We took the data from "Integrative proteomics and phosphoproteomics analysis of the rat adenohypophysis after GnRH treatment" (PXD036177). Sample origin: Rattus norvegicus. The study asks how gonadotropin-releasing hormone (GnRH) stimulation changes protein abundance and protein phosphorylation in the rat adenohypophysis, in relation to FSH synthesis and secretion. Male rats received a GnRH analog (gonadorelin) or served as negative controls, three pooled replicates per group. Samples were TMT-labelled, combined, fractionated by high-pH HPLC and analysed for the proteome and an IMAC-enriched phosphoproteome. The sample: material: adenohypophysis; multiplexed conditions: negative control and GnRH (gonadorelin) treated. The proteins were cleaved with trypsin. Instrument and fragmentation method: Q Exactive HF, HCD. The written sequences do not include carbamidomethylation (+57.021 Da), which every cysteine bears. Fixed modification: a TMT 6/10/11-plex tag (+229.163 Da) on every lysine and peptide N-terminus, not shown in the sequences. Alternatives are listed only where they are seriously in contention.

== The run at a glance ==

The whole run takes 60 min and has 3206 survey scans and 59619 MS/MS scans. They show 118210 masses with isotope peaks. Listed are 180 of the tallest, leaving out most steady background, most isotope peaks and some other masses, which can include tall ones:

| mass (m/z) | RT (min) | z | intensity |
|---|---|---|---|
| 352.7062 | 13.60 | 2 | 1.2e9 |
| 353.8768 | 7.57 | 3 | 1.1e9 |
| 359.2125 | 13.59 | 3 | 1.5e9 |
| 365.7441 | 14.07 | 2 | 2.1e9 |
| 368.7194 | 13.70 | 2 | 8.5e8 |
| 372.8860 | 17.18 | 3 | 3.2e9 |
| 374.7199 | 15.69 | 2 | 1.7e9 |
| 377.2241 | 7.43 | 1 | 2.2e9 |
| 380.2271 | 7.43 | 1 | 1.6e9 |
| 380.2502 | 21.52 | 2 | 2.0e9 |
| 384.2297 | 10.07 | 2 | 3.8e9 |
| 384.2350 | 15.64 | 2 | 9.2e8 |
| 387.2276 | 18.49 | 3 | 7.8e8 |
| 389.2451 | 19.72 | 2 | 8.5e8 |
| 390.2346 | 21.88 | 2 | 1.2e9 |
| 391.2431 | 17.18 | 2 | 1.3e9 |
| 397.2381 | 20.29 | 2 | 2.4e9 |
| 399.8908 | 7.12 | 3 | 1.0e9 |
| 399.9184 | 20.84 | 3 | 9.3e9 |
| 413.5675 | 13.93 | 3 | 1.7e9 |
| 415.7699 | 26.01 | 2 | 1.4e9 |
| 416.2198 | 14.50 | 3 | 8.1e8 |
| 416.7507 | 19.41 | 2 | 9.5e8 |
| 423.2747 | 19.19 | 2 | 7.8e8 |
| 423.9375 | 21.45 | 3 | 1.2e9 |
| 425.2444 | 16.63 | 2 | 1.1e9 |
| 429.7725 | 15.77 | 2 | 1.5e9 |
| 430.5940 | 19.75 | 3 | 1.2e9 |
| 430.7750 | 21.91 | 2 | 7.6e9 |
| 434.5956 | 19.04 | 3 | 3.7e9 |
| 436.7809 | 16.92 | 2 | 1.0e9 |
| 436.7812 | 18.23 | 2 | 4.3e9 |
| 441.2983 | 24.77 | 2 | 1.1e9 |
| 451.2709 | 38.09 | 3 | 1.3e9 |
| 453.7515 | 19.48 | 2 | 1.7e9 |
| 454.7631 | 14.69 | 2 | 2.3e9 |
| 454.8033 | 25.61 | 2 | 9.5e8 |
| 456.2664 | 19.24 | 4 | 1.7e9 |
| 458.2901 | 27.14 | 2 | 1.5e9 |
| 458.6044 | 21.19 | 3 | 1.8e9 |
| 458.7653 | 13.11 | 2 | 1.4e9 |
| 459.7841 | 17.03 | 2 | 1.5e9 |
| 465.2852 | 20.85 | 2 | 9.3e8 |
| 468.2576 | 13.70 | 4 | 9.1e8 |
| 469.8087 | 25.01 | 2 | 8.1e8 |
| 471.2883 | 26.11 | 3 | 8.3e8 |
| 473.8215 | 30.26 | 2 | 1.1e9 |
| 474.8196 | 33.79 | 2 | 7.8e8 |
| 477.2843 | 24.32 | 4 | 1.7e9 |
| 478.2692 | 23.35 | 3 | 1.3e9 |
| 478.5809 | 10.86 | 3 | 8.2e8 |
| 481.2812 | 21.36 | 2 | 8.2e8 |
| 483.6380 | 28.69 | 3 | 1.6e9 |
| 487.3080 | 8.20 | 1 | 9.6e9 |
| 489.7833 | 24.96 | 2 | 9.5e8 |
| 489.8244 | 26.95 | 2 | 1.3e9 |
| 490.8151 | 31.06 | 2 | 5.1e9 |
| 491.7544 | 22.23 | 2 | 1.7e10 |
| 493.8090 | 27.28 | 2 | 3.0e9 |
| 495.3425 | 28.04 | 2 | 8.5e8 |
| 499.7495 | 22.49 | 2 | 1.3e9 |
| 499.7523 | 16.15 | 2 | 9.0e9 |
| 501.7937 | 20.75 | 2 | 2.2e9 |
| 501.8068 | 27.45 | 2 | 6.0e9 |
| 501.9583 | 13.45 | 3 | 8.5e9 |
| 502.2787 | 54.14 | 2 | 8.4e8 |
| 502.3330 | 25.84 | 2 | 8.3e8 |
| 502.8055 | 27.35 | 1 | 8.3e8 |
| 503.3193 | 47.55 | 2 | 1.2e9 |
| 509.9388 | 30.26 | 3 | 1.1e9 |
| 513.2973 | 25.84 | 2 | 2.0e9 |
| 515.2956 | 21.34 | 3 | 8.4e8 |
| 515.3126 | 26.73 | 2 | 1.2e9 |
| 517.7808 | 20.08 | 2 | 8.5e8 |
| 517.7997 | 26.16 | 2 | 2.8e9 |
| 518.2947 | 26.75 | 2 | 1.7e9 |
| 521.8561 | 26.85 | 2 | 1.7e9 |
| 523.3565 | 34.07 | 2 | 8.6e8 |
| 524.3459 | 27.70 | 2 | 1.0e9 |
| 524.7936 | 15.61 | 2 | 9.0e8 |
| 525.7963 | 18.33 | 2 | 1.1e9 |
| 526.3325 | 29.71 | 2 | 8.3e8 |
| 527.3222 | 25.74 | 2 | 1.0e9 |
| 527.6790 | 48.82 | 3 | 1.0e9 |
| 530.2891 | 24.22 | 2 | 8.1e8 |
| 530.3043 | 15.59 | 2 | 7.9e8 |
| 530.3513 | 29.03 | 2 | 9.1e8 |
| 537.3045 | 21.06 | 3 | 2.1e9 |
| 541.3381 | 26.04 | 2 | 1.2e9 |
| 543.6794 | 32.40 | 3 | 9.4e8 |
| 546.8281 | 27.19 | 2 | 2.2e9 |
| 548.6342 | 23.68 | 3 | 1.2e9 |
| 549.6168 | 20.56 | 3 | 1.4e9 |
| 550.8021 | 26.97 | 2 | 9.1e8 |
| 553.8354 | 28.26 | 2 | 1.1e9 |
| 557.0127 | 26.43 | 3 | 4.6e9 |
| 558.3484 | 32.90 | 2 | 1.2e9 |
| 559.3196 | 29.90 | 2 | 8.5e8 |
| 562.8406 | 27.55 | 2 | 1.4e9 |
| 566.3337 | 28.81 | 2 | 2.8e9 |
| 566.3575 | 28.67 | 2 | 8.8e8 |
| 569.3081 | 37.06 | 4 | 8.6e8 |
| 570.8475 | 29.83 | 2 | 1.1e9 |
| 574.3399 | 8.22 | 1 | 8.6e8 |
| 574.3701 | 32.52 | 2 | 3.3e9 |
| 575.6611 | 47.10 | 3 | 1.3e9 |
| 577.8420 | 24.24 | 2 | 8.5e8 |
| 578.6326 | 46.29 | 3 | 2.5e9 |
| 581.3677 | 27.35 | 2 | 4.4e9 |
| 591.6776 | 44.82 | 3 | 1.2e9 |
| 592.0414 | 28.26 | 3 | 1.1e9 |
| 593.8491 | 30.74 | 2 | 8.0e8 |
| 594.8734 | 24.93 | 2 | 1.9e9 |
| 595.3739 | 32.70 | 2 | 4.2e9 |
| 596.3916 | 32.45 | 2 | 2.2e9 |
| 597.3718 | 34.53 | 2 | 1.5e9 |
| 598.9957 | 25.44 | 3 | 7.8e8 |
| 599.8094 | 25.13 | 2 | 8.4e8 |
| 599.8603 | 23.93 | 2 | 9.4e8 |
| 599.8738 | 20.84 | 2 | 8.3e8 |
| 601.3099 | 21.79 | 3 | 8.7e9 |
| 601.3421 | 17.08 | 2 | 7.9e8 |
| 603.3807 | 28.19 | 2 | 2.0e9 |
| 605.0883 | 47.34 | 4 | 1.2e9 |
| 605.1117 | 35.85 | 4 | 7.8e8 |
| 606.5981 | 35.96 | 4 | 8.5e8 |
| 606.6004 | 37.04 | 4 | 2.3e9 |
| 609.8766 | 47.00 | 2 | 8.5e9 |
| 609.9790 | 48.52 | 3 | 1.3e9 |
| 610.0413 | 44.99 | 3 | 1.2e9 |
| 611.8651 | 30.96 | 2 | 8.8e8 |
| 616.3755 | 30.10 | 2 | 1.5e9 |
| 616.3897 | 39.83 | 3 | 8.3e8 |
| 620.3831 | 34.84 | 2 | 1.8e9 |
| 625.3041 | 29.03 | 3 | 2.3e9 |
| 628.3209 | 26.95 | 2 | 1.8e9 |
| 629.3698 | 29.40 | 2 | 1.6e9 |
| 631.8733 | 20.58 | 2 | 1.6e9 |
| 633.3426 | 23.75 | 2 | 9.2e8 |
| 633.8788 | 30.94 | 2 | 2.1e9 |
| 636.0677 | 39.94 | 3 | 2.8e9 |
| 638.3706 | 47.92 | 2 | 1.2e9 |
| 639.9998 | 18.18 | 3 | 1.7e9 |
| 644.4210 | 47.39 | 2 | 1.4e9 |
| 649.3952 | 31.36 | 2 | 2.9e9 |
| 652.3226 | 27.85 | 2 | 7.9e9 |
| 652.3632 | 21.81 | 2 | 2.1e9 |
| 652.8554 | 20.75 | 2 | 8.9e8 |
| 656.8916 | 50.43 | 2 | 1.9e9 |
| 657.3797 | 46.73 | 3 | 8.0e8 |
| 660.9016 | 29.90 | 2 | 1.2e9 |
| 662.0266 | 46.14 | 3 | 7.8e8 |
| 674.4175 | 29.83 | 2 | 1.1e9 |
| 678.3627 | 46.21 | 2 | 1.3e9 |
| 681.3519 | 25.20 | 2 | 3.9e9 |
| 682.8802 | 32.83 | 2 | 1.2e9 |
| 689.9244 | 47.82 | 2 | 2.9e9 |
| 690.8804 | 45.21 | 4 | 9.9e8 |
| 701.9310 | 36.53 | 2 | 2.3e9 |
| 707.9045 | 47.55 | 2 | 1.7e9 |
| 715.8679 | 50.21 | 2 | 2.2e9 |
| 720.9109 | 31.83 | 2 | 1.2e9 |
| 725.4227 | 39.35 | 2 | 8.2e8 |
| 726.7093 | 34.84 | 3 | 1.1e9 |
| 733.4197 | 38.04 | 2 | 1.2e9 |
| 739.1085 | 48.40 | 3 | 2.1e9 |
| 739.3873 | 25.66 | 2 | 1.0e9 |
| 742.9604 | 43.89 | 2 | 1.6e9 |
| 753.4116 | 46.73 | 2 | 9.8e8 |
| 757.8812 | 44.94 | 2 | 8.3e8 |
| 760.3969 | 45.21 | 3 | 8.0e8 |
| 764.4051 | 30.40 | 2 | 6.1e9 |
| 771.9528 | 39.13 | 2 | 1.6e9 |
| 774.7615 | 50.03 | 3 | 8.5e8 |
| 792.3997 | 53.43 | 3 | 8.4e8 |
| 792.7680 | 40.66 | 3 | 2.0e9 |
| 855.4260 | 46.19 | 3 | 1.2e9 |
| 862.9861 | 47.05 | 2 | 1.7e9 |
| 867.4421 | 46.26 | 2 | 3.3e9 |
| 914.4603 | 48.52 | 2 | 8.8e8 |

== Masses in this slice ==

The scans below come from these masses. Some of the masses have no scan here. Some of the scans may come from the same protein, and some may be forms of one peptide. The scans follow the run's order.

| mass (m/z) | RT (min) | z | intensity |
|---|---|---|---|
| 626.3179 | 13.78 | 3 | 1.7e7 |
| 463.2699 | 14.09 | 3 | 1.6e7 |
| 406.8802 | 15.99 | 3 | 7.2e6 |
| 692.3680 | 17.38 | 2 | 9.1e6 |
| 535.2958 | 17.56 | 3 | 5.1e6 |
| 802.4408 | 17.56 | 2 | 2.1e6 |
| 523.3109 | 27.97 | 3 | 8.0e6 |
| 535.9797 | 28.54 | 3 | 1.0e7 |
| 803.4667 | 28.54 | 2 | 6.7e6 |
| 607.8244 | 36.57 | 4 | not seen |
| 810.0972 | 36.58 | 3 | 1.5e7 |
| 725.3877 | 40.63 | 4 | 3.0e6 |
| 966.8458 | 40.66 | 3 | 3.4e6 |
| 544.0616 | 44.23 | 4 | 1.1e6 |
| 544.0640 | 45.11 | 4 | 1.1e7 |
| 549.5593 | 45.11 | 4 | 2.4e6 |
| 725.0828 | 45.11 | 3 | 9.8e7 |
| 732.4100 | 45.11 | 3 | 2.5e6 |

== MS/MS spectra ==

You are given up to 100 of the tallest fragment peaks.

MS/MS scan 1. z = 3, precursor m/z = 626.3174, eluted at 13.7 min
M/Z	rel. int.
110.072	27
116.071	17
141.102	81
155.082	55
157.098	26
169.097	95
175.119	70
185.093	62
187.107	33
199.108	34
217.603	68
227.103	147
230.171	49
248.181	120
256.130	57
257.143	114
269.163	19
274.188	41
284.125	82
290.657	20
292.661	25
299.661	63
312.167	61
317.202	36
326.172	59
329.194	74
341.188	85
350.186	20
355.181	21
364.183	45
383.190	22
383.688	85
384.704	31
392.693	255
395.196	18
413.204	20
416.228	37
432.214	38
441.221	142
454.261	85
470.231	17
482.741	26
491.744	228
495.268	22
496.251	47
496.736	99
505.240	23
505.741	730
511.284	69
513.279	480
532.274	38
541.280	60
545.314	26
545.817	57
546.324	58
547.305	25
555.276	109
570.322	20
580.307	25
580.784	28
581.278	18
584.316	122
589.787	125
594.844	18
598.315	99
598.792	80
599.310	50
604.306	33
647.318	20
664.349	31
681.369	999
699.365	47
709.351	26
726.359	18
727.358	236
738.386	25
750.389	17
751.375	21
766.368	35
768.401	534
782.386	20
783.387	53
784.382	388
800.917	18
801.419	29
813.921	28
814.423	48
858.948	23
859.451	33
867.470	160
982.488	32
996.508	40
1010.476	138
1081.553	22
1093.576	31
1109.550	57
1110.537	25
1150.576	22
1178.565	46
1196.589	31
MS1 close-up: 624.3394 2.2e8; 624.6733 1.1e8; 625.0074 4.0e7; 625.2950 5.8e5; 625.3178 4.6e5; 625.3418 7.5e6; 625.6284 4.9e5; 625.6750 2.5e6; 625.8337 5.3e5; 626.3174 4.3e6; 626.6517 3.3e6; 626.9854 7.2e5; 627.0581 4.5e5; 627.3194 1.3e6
Matched peaks: y7 = 681.369, b8 2+ = 505.741, y8 = 768.401, y5 = 513.279, b6 = 784.382, b6 2+ = 392.693, b5 = 727.358, y9 = 867.470, internal PE = 227.103, b7 2+ = 441.221, b8 = 1010.476, b10-H2O 2+ = 589.787, y6 = 584.316, y5 2+ = 257.143, b9 2+ = 555.276, b4 = 598.315, b8-H2O 2+ = 496.736, internal PA = 169.097, y7 2+ = 341.188, b6-H2O 2+ = 383.688, b2 = 454.261, internal EGP = 284.125, internal PA-CO = 141.102, b10 2+ = 598.792, y3 = 329.194, y1 = 175.119, b3 = 511.284, b4 2+ = 299.661, internal SP = 185.093, y3-NH3 = 312.167, internal PEV = 326.172, internal SPA = 256.130, b9 = 1109.550, internal GP = 155.082, intact tag = 230.171, y5-NH3 = 496.251, a5 = 699.365, b10-H2O = 1178.565, b5 2+ = 364.183, y10 = 996.508, b7-H2O 2+ = 432.214, y4 = 416.228, b1 = 317.202, b6-H2O = 766.368, internal PE-CO = 199.108, internal VS = 187.107, y7-NH3 = 664.349, y8 2+ = 384.704, H immonium = 110.072, internal SP-CO = 157.098, b5-H2O = 709.351, y6 2+ = 292.661, b4-H2O = 580.307, a9 = 1081.553, internal GPEV = 383.190, y5-H2O = 495.268, b5-H2O 2+ = 355.181, y8-NH3 = 751.375, a4 = 570.322, b4-H2O 2+ = 290.657, b11 2+ = 647.318, internal PEVS = 413.204, y8-H2O = 750.389
Candidate sequences:
1. SHGSEGPEVSPAPSPGR: 0.99
Protein: GPRIN family member 3 (Gprin3, A0ABK0LZG4)

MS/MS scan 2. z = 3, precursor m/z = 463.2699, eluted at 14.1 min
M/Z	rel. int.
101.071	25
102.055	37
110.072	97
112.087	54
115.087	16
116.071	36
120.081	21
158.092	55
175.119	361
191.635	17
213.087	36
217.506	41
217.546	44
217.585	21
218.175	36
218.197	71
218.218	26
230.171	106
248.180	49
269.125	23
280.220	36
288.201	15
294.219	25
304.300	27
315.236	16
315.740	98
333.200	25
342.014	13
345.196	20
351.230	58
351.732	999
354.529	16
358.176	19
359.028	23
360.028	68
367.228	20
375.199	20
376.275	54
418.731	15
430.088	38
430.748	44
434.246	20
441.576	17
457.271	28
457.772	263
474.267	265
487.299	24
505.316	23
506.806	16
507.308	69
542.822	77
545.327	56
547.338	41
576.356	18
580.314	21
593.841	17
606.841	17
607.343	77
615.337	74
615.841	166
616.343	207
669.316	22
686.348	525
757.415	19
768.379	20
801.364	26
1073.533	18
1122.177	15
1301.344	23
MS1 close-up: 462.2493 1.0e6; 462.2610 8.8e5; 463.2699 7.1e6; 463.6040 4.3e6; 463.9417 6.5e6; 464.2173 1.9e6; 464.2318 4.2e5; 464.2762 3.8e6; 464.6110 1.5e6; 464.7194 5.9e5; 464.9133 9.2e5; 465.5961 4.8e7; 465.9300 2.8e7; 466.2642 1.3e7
Matched peaks: b2 2+ = 351.732, y6 = 686.348, y1 = 175.119, y4 = 474.267, b4 2+ = 457.772, intact tag = 230.171, b6 2+ = 542.822, b7 2+ = 607.343, b5 2+ = 507.308, y1-NH3 = 158.092, R-NH3 immonium = 112.087, E immonium = 102.055, internal DP = 213.087, p-H2O 3+ = 457.271, b1 2+ = 294.219, y6-NH3 = 669.316, y3 = 375.199, y3-NH3 = 358.176
Candidate sequences:
1. KDPDVAER: 0.98
Protein: Supervillin (Svil, A0A8I6GFU3)

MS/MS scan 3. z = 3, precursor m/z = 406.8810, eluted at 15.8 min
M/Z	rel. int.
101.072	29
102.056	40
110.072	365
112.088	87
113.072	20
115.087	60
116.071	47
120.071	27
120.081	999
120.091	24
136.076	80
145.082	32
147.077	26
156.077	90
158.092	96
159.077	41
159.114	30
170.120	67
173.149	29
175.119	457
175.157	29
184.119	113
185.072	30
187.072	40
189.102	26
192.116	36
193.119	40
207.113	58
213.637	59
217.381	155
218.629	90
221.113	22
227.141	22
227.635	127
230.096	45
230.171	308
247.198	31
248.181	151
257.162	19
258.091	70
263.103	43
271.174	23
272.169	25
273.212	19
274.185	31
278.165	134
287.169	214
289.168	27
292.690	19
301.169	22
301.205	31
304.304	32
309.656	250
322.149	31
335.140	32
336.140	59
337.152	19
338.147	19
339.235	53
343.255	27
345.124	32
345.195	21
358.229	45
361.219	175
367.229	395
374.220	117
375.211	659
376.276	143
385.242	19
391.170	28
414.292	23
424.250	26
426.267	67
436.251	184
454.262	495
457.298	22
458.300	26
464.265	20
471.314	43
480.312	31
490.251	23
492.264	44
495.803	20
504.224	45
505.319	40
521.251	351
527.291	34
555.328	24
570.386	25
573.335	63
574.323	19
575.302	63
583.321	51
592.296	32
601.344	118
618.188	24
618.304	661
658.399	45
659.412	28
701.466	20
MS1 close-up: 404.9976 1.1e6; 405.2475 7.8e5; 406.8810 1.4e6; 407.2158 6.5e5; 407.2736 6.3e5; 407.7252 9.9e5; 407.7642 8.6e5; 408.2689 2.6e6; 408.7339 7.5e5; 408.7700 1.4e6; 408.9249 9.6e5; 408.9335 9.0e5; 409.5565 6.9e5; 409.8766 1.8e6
Matched peaks: F immonium = 120.081, y5 = 618.304, b2 = 454.262, y1 = 175.119, b1 = 367.229, H immonium = 110.072, y4 = 521.251, intact tag = 230.171, y5 2+ = 309.656, b2-H2O = 436.251, y3 = 361.219, b2 2+ = 227.635, b1 2+ = 184.119, y1-NH3 = 158.092, b2-H2O 2+ = 218.629, R-NH3 immonium = 112.088, internal PC = 258.091, a2 = 426.267, a3 = 573.335, a1 = 339.235, b3-H2O = 583.321, y4-NH3 = 504.224, internal PC-CO = 230.096, internal PCS = 345.124, y2 = 274.185, b3 2+ = 301.169, y2-NH3 = 257.162
Candidate sequences:
1. HSFPCSVR: 0.99
Protein: BAG cochaperone 4 (Bag4, A0ABZ3NN99)

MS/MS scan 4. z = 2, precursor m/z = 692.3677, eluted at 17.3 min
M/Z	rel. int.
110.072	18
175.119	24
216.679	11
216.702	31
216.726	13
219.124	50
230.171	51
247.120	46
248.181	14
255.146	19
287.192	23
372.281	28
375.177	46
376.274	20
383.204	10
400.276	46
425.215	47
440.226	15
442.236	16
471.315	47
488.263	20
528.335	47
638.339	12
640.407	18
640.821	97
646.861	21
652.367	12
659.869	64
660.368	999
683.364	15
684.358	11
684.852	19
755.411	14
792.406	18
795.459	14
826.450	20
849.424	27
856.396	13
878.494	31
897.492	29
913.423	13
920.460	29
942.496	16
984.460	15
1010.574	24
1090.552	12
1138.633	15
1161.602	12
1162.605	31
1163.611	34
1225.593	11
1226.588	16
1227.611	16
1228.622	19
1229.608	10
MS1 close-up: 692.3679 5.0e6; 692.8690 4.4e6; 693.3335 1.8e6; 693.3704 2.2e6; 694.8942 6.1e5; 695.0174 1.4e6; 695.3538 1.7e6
Matched peaks: p-CH4SO 2+ = 660.368, intact tag = 230.171, b4 = 528.335, y4-NH3 = 425.215, b3 = 471.315, b2 = 400.276, b8-CH4SO = 878.494, y10-CH4SO = 920.460, a2 = 372.281, y9-CH4SO = 849.424, y1 = 175.119, b1 = 287.192, y2-NH3 = 255.146, y8-CH4SO = 792.406, b8 = 942.496, p-H2O 2+ = 683.364, y10 = 984.460, b7 = 795.459, y8 = 856.396, y9 = 913.423
Candidate sequences:
1. GLAGPP[Oxidation]GM[Oxidation]P[Oxidation]GPR: 0.70
Protein: Collagen alpha-1(III) chain (Col3a1, P13941), if the peptide is right

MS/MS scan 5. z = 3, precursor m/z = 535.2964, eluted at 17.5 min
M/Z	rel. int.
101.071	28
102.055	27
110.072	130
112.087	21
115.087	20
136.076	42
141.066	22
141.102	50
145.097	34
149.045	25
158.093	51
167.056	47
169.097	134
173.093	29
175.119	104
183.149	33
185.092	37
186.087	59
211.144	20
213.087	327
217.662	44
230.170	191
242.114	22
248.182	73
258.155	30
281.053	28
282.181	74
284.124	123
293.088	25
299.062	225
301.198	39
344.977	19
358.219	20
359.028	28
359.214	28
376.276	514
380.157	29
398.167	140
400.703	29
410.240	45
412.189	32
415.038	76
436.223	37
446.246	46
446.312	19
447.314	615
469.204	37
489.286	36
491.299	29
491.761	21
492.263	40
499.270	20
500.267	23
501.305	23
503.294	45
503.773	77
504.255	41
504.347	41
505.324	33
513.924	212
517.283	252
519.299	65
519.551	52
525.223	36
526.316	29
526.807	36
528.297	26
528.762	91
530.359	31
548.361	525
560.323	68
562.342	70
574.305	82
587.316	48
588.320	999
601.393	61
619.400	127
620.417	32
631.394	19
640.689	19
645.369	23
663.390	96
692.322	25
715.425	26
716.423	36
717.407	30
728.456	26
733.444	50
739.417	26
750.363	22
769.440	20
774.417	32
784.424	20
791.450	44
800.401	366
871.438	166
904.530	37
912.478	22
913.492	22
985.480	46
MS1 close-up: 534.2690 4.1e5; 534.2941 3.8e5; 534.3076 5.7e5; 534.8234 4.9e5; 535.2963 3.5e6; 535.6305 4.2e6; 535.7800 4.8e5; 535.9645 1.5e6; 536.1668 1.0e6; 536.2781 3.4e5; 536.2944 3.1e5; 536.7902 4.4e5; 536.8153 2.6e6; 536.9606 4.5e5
Matched peaks: b4 = 588.320, y2 = 447.314, y3 = 548.361, y1 = 376.276, b6 = 800.401, internal PD = 213.087, b3 = 517.283, intact tag = 230.170, b7 = 871.438, internal PDAN = 398.167, internal AP = 169.097, y4 = 619.400, internal APD = 284.124, a4 = 560.323, y4-H2O = 601.393, internal AN = 186.087, internal AN-CO = 158.093, internal AP-CO = 141.102, y5 = 733.444, b8 = 985.480, b2 = 446.246, y4-H2O 2+ = 301.198, internal PD-CO = 185.092, internal PDANA = 469.204, a3 = 489.286, y5-NH3 = 716.423, internal AT-CO = 145.097, internal AT = 173.093, b1 = 359.214, E immonium = 102.055, y5-H2O = 715.425, y8-NH3 2+ = 500.267, b3-H2O = 499.270, y5-H2O 2+ = 358.219
Candidate sequences:
1. ESAAPDANATAK: 0.99
Protein: GPRIN family member 3 (Gprin3, A0ABK0LZG4)

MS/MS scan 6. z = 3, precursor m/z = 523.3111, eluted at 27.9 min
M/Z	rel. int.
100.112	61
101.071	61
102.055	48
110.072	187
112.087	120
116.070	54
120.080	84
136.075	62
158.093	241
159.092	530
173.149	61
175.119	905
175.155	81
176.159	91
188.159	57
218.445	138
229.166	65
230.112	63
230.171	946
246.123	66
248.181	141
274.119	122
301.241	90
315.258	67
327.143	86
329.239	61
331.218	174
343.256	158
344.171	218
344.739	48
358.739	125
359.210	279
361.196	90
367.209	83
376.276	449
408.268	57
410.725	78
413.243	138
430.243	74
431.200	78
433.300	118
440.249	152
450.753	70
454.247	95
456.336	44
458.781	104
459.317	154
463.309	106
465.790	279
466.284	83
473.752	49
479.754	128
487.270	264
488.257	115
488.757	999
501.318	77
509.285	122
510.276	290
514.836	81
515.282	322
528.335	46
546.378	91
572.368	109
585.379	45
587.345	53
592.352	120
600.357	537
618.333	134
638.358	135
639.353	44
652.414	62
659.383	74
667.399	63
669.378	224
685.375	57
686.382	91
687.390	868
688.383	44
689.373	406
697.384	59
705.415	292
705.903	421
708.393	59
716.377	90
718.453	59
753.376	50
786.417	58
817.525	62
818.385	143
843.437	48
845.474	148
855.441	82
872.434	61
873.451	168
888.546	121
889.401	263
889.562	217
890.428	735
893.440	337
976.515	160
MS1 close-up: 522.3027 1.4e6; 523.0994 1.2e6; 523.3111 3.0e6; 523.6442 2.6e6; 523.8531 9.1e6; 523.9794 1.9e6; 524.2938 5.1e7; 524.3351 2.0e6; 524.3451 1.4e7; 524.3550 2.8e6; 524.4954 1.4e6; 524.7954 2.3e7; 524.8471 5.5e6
Matched peaks: intact tag = 230.171, y1 = 376.276, b4 2+ = 465.790, y3 = 638.358, b2 2+ = 358.739, b3 2+ = 408.268, y4 = 753.376, E immonium = 102.055
Candidate sequences:
1. KEVDMMK: 0.85
Protein: N(G),N(G)-dimethylarginine dimethylaminohydrolase 1 (Ddah1, O08557)

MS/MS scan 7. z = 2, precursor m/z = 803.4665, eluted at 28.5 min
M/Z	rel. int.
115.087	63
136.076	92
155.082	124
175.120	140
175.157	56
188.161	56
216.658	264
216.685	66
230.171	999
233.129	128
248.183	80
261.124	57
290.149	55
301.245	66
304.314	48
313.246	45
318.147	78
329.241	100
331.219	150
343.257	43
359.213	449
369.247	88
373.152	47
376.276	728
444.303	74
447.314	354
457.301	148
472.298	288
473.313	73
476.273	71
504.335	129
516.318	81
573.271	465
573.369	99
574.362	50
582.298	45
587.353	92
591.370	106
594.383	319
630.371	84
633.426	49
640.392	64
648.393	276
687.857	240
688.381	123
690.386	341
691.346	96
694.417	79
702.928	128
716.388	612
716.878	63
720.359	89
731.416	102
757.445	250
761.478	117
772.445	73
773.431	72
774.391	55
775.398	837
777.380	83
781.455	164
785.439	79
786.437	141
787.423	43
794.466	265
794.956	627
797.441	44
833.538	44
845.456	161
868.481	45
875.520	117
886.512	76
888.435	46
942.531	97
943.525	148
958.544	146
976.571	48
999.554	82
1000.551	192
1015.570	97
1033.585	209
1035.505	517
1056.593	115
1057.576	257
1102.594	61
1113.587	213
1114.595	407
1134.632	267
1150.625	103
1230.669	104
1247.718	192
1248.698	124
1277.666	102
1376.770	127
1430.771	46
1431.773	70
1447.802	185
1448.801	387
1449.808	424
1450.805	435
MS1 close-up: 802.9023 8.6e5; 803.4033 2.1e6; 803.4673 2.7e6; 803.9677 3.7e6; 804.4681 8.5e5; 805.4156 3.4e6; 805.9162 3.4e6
Matched peaks: intact tag = 230.171, y1 = 376.276, p-NH3 2+ = 794.956, b1 = 359.213, b2 = 472.298, y4 = 648.393, y9 = 1134.632, p-H2O 2+ = 794.466, y8 = 1033.585, y10 = 1247.718, b6 = 845.456, a1 = 331.219, b7 = 958.544, y2 = 504.335, y6 = 875.520, y5 = 761.478, y3 = 591.370, b10 = 1230.669, b5 = 731.416, b8 = 1015.570, b4 = 630.371, a2 = 444.303, b9 = 1102.594, y7 = 976.571
Candidate sequences:
1. ELTGTNLGSQK: 0.99
Protein: GPRIN family member 3 (Gprin3, A0ABK0LZG4)

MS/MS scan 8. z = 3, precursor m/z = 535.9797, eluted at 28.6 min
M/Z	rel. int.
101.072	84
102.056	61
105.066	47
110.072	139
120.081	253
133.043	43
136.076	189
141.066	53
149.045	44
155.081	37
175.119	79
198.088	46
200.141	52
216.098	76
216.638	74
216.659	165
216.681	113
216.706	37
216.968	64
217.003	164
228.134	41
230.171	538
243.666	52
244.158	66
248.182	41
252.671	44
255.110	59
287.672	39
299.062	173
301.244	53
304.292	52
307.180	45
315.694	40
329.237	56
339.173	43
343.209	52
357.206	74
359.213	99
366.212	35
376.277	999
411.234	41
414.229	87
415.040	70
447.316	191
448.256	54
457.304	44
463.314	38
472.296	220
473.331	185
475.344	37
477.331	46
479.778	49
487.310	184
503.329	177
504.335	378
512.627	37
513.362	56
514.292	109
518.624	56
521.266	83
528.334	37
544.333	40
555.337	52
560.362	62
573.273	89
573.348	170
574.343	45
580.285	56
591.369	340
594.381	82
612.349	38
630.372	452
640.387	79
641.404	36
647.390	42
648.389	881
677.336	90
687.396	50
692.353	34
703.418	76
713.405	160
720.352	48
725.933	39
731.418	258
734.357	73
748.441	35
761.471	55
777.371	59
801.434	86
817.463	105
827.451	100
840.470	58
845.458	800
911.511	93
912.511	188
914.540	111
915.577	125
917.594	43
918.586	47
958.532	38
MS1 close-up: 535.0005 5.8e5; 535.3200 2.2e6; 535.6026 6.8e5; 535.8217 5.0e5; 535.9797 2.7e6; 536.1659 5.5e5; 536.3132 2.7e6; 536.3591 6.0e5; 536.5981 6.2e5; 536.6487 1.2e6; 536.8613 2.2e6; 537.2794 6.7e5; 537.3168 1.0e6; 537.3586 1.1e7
Same neutral mass as scan 7, in a different charge state and at about the same time. Recurring here: scan 7's b5, b6, b7, y1, y2, y3, y4 and y5.
Matched peaks: y1 = 376.277, y4 = 648.389, b6 = 845.458, intact tag = 230.171, b4 = 630.372, y2 = 504.335, y3 = 591.369, b5 = 731.418, b2 = 472.296, y2-NH3 = 487.310, b3 = 573.348, b5-H2O = 713.405, a6 = 817.463, b6-H2O = 827.451, b1 = 359.213, Q immonium = 101.072, internal TN = 216.098, a5 = 703.418, y2-NH3 2+ = 244.158, E immonium = 102.056, y5 = 761.471, internal NL-CO = 200.141, b3-H2O = 555.337, y7-H2O 2+ = 479.778, internal TN-H2O = 198.088, y3-NH3 = 574.343, y2 2+ = 252.671, internal NL = 228.134, y4-H2O 2+ = 315.694, y3-NH3 2+ = 287.672, b7 = 958.532, b4-H2O = 612.349
Candidate sequences:
1. ELTGTNLGSQK: 0.99
Protein: GPRIN family member 3 (Gprin3, A0ABK0LZG4)

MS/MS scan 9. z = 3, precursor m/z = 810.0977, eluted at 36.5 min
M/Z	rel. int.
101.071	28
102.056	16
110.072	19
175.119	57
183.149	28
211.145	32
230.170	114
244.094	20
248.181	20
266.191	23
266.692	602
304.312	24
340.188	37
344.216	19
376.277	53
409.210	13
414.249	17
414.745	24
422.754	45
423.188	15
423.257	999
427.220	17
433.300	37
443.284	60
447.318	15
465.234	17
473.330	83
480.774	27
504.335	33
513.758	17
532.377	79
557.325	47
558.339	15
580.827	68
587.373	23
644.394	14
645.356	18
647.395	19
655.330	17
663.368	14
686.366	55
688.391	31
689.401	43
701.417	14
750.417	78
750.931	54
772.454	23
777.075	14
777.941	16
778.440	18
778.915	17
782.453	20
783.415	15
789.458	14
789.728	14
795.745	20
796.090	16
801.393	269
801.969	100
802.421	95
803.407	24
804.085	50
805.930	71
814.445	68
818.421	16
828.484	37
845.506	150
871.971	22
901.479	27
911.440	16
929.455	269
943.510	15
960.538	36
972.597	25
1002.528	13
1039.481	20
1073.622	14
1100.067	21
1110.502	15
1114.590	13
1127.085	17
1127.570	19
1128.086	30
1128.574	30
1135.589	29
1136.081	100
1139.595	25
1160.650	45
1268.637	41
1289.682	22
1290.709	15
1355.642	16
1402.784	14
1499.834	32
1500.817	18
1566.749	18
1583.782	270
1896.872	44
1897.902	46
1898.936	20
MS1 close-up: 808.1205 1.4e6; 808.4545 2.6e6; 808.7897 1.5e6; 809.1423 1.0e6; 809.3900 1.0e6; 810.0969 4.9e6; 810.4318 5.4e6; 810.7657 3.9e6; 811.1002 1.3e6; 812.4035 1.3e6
Matched peaks: y5 2+ = 423.257, y2 2+ = 266.692, b13 = 1583.782, b6 = 801.393, b7 = 929.455, y5 = 845.506, intact tag = 230.170, y2 = 532.377, y11 2+ = 750.417, y12-NH3 2+ = 805.930, y12 2+ = 814.445, y8 2+ = 580.827, b3 = 443.284, y1 = 175.119, b5 = 686.366, p-H2O 3+ = 804.085, b4 = 557.325, y8 = 1160.650, b16 = 1896.872, b10 = 1268.637, y5-NH3 = 828.484, internal PLE = 340.188, y6 = 960.538, y11 = 1499.834, internal PL = 211.145, internal PL-CO = 183.149, Q immonium = 101.071, y6 2+ = 480.774, b9 = 1139.595, y5-NH3 2+ = 414.745, y9 = 1289.682, y13 2+ = 871.971, internal NE = 244.094, y3 = 647.395, b17 2+ = 1127.570, b2 = 344.216, y9 2+ = 645.356, b13-NH3 = 1566.749, internal PLES = 427.220, y5-H2O 2+ = 414.249, internal PLESLD = 655.330, b7-H2O = 911.440, E immonium = 102.056, b11 = 1355.642, y6-NH3 = 943.510, y7 = 1073.622, y10 = 1402.784
Candidate sequences:
1. GGVNEDQPLESLDPTDKR: 0.99
Protein: GPRIN family member 3 (Gprin3, A0ABK0LZG4)

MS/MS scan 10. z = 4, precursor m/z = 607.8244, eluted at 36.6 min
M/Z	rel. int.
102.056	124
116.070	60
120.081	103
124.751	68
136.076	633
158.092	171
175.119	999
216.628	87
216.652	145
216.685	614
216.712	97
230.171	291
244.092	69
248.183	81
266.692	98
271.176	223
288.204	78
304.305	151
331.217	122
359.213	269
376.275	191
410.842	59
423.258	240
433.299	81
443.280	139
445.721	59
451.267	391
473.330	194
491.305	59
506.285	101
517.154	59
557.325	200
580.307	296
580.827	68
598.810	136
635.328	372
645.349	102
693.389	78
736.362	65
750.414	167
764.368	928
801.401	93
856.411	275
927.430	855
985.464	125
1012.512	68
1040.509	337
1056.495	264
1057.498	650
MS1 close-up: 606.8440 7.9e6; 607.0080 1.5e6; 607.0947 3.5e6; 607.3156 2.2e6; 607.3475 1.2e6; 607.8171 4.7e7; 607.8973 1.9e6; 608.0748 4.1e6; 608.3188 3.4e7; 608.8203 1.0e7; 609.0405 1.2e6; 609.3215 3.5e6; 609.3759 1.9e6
Same neutral mass as scan 9, in a different charge state and at about the same time. The peaks in common include scan 9's b4, b6, y1, y2 2+, y5 2+, y8 2+, y9 2+ and y11 2+.
Matched peaks: y1 = 175.119, intact tag = 230.171, y5 2+ = 423.258, b4 = 557.325, y1-NH3 = 158.092, y11 2+ = 750.414, b3 = 443.280, E immonium = 102.056, y9 2+ = 645.349, y2 2+ = 266.692, b6 = 801.401, y8 2+ = 580.827
Candidate sequences:
1. GGVNEDQPLESLDPTDKR: 0.99
Protein: GPRIN family member 3 (Gprin3, A0ABK0LZG4)
Likely co-fragmented peptide: EFEEYIR, 2+, precursor 607.82. Ions: y2 = 288.204, y3 = 451.267, b2 = 506.285, y4 = 580.307, b3 = 635.328, b4 = 764.368, b5 = 927.430, b6 = 1040.509

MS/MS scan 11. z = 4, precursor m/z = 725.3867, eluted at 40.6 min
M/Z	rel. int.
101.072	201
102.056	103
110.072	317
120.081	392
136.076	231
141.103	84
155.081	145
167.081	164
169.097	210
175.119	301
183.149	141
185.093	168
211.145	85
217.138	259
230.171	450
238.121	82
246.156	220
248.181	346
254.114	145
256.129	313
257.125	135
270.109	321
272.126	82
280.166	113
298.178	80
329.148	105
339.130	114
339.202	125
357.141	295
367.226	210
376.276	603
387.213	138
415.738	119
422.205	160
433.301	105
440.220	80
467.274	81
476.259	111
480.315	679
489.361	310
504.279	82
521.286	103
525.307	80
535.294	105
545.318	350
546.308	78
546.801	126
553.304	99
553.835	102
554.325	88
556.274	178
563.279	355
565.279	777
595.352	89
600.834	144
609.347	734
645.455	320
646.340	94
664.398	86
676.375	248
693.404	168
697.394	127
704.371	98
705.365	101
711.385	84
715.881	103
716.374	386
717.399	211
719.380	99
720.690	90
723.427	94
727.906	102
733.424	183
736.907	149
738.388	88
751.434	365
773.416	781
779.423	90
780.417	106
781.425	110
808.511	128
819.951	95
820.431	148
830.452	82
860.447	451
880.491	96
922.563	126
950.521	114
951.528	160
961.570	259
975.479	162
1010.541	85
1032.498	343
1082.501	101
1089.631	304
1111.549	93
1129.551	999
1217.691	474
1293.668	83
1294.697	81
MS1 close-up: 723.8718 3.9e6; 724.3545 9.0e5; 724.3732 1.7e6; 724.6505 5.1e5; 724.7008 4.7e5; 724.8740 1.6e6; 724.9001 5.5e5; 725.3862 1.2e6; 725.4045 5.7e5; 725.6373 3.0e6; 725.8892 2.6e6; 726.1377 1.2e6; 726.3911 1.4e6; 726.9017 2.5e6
Matched peaks: y11 = 1129.551, y7 = 773.416, y11 2+ = 565.279, b9 2+ = 609.347, b2 = 480.315, b9 = 1217.691, y8 = 860.447, intact tag = 230.171, b5 = 751.434, y5 = 563.279, b8 2+ = 545.318, y10 = 1032.498, internal PGD = 270.109, H immonium = 110.072, internal PAS = 256.129, b8 = 1089.631, y1 = 175.119, internal PGDS = 357.141, b7 = 961.570, y2 = 246.156, b1 = 367.226, internal PA = 169.097, Q immonium = 101.072, b5-H2O = 733.424, y11-H2O 2+ = 556.274, internal PS = 185.093, internal PS-H2O = 167.081, y9 = 975.479, b12 2+ = 736.907, b14-NH3 2+ = 820.431, internal PSS-H2O = 254.114, internal PG = 155.081, b9-NH3 2+ = 600.834, internal IP-CO = 183.149, y7 2+ = 387.213, internal QQ = 257.125, internal PLQ = 339.202, b6-H2O 2+ = 415.738, internal IPS-H2O = 280.166, E immonium = 102.056, b12-H2O 2+ = 727.906, b14-H2O 2+ = 819.951, y11-H2O = 1111.549, b4 = 664.398, internal IP = 211.145, internal PA-CO = 141.103, internal PSS = 272.126, internal PAS-H2O = 238.121, internal IPS = 298.178
Candidate sequences:
1. HIPSSPLQQPASPSLPGDSPLSTEAR: 0.99
Protein: Supervillin (Svil, A0A8I6GFU3)

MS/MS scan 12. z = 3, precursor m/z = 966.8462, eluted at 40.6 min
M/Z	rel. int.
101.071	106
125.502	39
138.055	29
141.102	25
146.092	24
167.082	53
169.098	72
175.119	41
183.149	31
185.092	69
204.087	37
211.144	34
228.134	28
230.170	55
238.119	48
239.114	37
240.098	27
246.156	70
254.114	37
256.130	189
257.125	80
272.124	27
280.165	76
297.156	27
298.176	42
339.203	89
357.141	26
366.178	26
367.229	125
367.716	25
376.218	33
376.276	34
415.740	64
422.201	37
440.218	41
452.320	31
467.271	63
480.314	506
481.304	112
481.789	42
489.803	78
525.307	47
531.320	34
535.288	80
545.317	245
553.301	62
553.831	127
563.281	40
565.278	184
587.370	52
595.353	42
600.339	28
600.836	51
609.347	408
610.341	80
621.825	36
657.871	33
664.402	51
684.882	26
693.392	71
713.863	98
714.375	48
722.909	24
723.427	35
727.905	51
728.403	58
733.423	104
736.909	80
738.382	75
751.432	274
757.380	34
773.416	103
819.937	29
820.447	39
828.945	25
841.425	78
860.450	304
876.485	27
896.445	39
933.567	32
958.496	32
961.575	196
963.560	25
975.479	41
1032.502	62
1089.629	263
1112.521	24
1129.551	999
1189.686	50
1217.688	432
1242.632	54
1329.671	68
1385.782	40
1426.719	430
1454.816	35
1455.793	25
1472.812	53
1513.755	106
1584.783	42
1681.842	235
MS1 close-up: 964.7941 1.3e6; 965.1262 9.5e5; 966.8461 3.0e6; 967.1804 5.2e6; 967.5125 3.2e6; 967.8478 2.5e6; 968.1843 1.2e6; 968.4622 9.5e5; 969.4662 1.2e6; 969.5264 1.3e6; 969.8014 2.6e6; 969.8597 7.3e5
The same neutral mass as scan 11, at another charge and at about the same time. The peaks in common include scan 11's y2, y5, y7, y8, y9, y10, y11 and y11 2+.
Matched peaks: y11 = 1129.551, b2 = 480.314, b9 = 1217.688, y14 = 1426.719, b9 2+ = 609.347, y8 = 860.450, b5 = 751.432, b8 = 1089.629, b8 2+ = 545.317, y17 = 1681.842, b7 = 961.575, internal PAS = 256.130, y11 2+ = 565.278, b1 = 367.229, Q immonium = 101.071, y15 = 1513.755, b5-H2O = 733.423, y7 = 773.416, y14 2+ = 713.863, internal PLQ = 339.203, internal QQ = 257.125, b12 2+ = 736.909, y17 2+ = 841.425, internal IPS-H2O = 280.165, internal PA = 169.098, b11 2+ = 693.392, y2 = 246.156, internal PS = 185.092, y13 = 1329.671, b6-H2O 2+ = 415.740, y10 = 1032.502, internal PASPSL = 553.301, b12-H2O 2+ M+1 = 728.403, intact tag = 230.170, y12 = 1242.632, internal PS-H2O = 167.082, b12 = 1472.812, b4 = 664.402, b9-NH3 2+ = 600.836, b12-H2O 2+ = 727.905, a9 = 1189.686, internal PAS-H2O = 238.119, internal IPS = 298.176, y16 = 1584.783, internal PASPS = 440.218, y9 = 975.479, y1 = 175.119, y5 = 563.281, b11 = 1385.782, y18-H2O 2+ = 896.445, internal PSS-H2O = 254.114, y12 2+ = 621.825, y15 2+ = 757.380, internal IP = 211.144, b5 2+ = 376.218, b10 2+ = 657.871, internal IP-CO = 183.149, a2 = 452.320, b9-H2O 2+ = 600.339, internal PSS = 272.124, internal QPA = 297.156, b15-H2O 2+ = 876.485, internal PGDS = 357.141, b11-NH3 2+ = 684.882, internal PA-CO = 141.102, b12-NH3 = 1455.793, b14 2+ = 828.945, y11-NH3 = 1112.521
Candidate sequences:
1. HIPSSPLQQPASPSLPGDSPLSTEAR: 0.99
Protein: Supervillin (Svil, A0A8I6GFU3)

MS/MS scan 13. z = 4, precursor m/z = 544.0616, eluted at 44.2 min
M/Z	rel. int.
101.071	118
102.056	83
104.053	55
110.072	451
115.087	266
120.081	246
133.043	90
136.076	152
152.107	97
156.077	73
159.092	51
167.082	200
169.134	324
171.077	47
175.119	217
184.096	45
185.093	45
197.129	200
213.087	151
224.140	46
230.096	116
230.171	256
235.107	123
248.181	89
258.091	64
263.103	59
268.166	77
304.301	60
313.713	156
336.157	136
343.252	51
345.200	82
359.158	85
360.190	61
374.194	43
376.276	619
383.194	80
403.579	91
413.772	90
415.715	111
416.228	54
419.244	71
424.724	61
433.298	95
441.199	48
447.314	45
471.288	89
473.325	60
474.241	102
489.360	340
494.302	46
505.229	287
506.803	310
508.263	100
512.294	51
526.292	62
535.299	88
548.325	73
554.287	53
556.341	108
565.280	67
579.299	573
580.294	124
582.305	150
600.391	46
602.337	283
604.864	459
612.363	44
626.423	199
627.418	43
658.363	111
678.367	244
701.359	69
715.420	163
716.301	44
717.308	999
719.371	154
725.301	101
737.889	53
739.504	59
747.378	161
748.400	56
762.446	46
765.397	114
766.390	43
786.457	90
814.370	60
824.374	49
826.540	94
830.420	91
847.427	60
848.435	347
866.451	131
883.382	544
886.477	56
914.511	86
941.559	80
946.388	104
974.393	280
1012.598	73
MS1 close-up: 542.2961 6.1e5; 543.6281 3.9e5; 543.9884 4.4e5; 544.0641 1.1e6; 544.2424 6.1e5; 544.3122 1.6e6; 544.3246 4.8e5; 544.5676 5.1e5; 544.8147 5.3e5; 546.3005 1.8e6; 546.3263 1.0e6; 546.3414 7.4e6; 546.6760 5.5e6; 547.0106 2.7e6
Matched peaks: y1 = 376.276, b3 = 579.299, y9 2+ = 604.864, H immonium = 110.072, b6-H2O = 848.435, y2 = 489.360, y7 2+ = 506.803, intact tag = 230.171, b4 = 678.367, y3 = 626.423, b5-H2O = 747.378, y3 2+ = 313.713, Y immonium = 136.076, b6 = 866.451, b5 = 765.397, y8 2+ = 556.341, b2 = 508.263, y5 = 826.540, y9 3+ = 403.579, y5 2+ = 413.772, y6 2+ = 471.288, b1 = 345.200, internal PVAD = 383.194, y6 = 941.559, internal PVA = 268.166, y7 = 1012.598, y4 = 739.504
Candidate sequences:
1. DYAVSTVPVADSLHLK: 0.99
Protein: N(G),N(G)-dimethylarginine dimethylaminohydrolase 1 (Ddah1, O08557)
Likely co-fragmented peptide: GISDLAQHYLMR, 3+, precursor 544.96. Ions: y1 = 175.119, y3 = 419.244, y4 = 582.305, b4 = 602.337, b5 = 715.420, y5 = 719.371, b6 = 786.457, y6 = 847.427, b7 = 914.511

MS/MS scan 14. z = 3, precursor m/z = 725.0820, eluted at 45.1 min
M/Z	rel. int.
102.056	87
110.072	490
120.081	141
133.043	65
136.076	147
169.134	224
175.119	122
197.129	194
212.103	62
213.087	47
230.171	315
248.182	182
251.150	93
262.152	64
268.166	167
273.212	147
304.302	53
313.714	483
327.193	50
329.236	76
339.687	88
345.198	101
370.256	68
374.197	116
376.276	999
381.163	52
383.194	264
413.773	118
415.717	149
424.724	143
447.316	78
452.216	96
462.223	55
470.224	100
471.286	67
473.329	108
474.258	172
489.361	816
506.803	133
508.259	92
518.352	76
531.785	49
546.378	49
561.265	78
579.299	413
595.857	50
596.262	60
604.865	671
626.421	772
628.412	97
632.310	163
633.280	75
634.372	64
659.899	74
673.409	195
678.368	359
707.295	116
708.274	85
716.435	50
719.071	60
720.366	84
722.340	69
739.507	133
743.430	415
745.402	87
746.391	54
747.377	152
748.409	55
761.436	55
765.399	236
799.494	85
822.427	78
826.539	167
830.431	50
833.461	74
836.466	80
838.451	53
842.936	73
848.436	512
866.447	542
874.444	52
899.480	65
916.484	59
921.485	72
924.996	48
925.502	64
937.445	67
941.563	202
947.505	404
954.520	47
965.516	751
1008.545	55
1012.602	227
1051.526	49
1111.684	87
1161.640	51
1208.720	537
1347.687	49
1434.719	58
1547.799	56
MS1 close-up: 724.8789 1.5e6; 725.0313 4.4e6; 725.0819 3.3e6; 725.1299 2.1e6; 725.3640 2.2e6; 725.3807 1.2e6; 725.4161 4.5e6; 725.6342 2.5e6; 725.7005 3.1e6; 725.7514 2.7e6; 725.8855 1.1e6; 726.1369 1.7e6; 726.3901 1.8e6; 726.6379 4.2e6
Same neutral mass as scan 13, in a different charge state. The peaks in common include scan 13's y4, y5, y5 2+, y6, y6 2+, y7, y7 2+ and y9 2+.
Matched peaks: y1 = 376.276, y2 = 489.361, y3 = 626.421, b7 = 965.516, y9 2+ = 604.865, b6 = 866.447, y9 = 1208.720, b6-H2O = 848.436, H immonium = 110.072, y3 2+ = 313.714, b3 = 579.299, b7-H2O = 947.505, b4 = 678.368, intact tag = 230.171, internal PVAD = 383.194, b5 = 765.399, y7 = 1012.602, internal VP-CO = 169.134, y6 = 941.563, internal VP = 197.129, internal PVA = 268.166, y5 = 826.539, Y immonium = 136.076, y7 2+ = 506.803, y4 = 739.507, y5 2+ = 413.773, b1 = 345.198, internal PVADS = 470.224, internal LH = 251.150, b2 = 508.259, b14 2+ = 842.936, y4 2+ = 370.256, y6 2+ = 471.286, b15 2+ = 899.480, p-H2O 3+ = 719.071, b12 = 1434.719, a6 = 838.451, b9 = 1161.640, y9-H2O 2+ = 595.857, b11 = 1347.687
Candidate sequences:
1. DYAVSTVPVADSLHLK: 0.99
Protein: N(G),N(G)-dimethylarginine dimethylaminohydrolase 1 (Ddah1, O08557)

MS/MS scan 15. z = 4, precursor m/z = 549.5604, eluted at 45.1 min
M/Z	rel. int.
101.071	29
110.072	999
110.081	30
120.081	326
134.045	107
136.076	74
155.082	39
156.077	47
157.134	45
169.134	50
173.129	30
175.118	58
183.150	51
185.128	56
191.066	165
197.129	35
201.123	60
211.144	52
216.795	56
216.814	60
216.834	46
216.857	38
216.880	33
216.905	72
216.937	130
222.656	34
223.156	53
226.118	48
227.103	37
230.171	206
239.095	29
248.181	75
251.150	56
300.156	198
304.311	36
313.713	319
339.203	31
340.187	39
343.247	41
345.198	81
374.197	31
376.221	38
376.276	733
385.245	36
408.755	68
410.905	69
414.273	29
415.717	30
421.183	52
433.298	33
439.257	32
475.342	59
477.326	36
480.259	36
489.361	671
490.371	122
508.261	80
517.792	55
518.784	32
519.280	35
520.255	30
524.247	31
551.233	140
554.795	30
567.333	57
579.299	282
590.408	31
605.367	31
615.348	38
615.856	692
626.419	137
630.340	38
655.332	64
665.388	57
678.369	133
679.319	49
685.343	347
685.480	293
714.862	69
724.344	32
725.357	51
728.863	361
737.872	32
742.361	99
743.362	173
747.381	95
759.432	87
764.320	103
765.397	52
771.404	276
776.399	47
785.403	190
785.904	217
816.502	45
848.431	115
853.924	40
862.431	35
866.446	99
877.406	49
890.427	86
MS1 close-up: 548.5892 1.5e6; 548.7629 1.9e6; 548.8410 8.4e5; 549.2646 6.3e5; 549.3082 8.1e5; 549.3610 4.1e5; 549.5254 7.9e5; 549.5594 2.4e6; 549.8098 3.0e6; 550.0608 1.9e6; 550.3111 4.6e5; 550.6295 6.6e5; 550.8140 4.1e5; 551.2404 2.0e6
Compared with scan 14, this peptide measures about 21.99 Da heavier. Recurring here: scan 14's b3, b4, b5, b6, y1, y2, y3 and y3 2+. Moved by the same mass, divided by the ion's charge: scan 14's b14 2+ to 853.924, y7 2+ to 517.792, y9 2+ to 615.856.
Matched peaks: H immonium = 110.072, y1 = 376.276, y9 2+ = 615.856, y2 = 489.361, y3 2+ = 313.713, b3 = 579.299, intact tag = 230.171, y3 = 626.419, b4 = 678.369, b6-H2O = 848.431, b6 = 866.446, b5-H2O = 747.381, y12 2+ = 759.432, b1 = 345.198, b2 = 508.261, Y immonium = 136.076, y9 3+ = 410.905, internal TV = 201.123, y8 2+ = 567.333, y10 2+ = 665.388, internal LH = 251.150, y7 2+ = 517.792, internal LH-CO = 223.156, b5 = 765.397, internal VP-CO = 169.134, b14 2+ = 853.924, internal VP = 197.129, internal TV-CO = 173.129
Candidate sequences:
1. DYAVSTVPVADSLHLK + a sodium ion in place of a proton (+21.982 Da) (site open): 0.90
Protein: N(G),N(G)-dimethylarginine dimethylaminohydrolase 1 (Ddah1, O08557)

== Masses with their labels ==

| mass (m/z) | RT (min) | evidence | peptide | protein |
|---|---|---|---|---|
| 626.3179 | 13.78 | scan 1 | SHGSEGPEVSPAPSPGR | Gprin3 |
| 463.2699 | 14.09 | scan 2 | KDPDVAER | Svil |
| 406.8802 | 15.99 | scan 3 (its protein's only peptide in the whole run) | HSFPCSVR | Bag4 (rests on one peptide) |
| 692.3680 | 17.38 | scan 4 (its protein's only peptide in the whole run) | GLAGPP[Oxidation]GM[Oxidation]P[Oxidation]GPR (uncertain) | Col3a1, if the peptide is right (rests on one peptide) |
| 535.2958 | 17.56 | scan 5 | ESAAPDANATAK | Gprin3 |
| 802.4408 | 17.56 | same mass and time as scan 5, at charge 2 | ESAAPDANATAK | Gprin3 |
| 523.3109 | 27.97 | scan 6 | KEVDMMK | Ddah1 |
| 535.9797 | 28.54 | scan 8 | ELTGTNLGSQK | Gprin3 |
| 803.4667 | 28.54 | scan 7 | ELTGTNLGSQK | Gprin3 |
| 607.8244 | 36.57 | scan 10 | GGVNEDQPLESLDPTDKR | Gprin3 |
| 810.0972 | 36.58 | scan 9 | GGVNEDQPLESLDPTDKR | Gprin3 |
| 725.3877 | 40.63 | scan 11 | HIPSSPLQQPASPSLPGDSPLSTEAR | Svil |
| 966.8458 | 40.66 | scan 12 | HIPSSPLQQPASPSLPGDSPLSTEAR | Svil |
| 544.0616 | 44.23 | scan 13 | DYAVSTVPVADSLHLK | Ddah1 |
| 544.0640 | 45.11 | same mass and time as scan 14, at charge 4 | DYAVSTVPVADSLHLK | Ddah1 |
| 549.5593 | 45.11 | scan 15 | DYAVSTVPVADSLHLK with a sodium ion in place of a proton (+21.982 Da); the site is not settled | Ddah1 |
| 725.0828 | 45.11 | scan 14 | DYAVSTVPVADSLHLK | Ddah1 |
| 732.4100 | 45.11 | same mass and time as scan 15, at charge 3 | DYAVSTVPVADSLHLK with a sodium ion in place of a proton (+21.982 Da) (unlocalised) | Ddah1 |

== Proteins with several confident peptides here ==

- Scans 1, 5, 7, 8, 9 and 10: 4 peptides of GPRIN family member 3 (Gprin3, A0ABK0LZG4). These scans cover residues 155-166, 497-507, 559-576 and 611-627 of its 812 residues.
- Scans 2, 11 and 12: 2 peptides of Supervillin (Svil, A0A8I6GFU3). These scans cover residues 222-229 and 316-341 of its 2252 residues.
- Scans 6, 13, 14 and 15: 2 peptides of N(G),N(G)-dimethylarginine dimethylaminohydrolase 1 (Ddah1, O08557). These scans cover residues 100-106 and 160-175 of its 285 residues.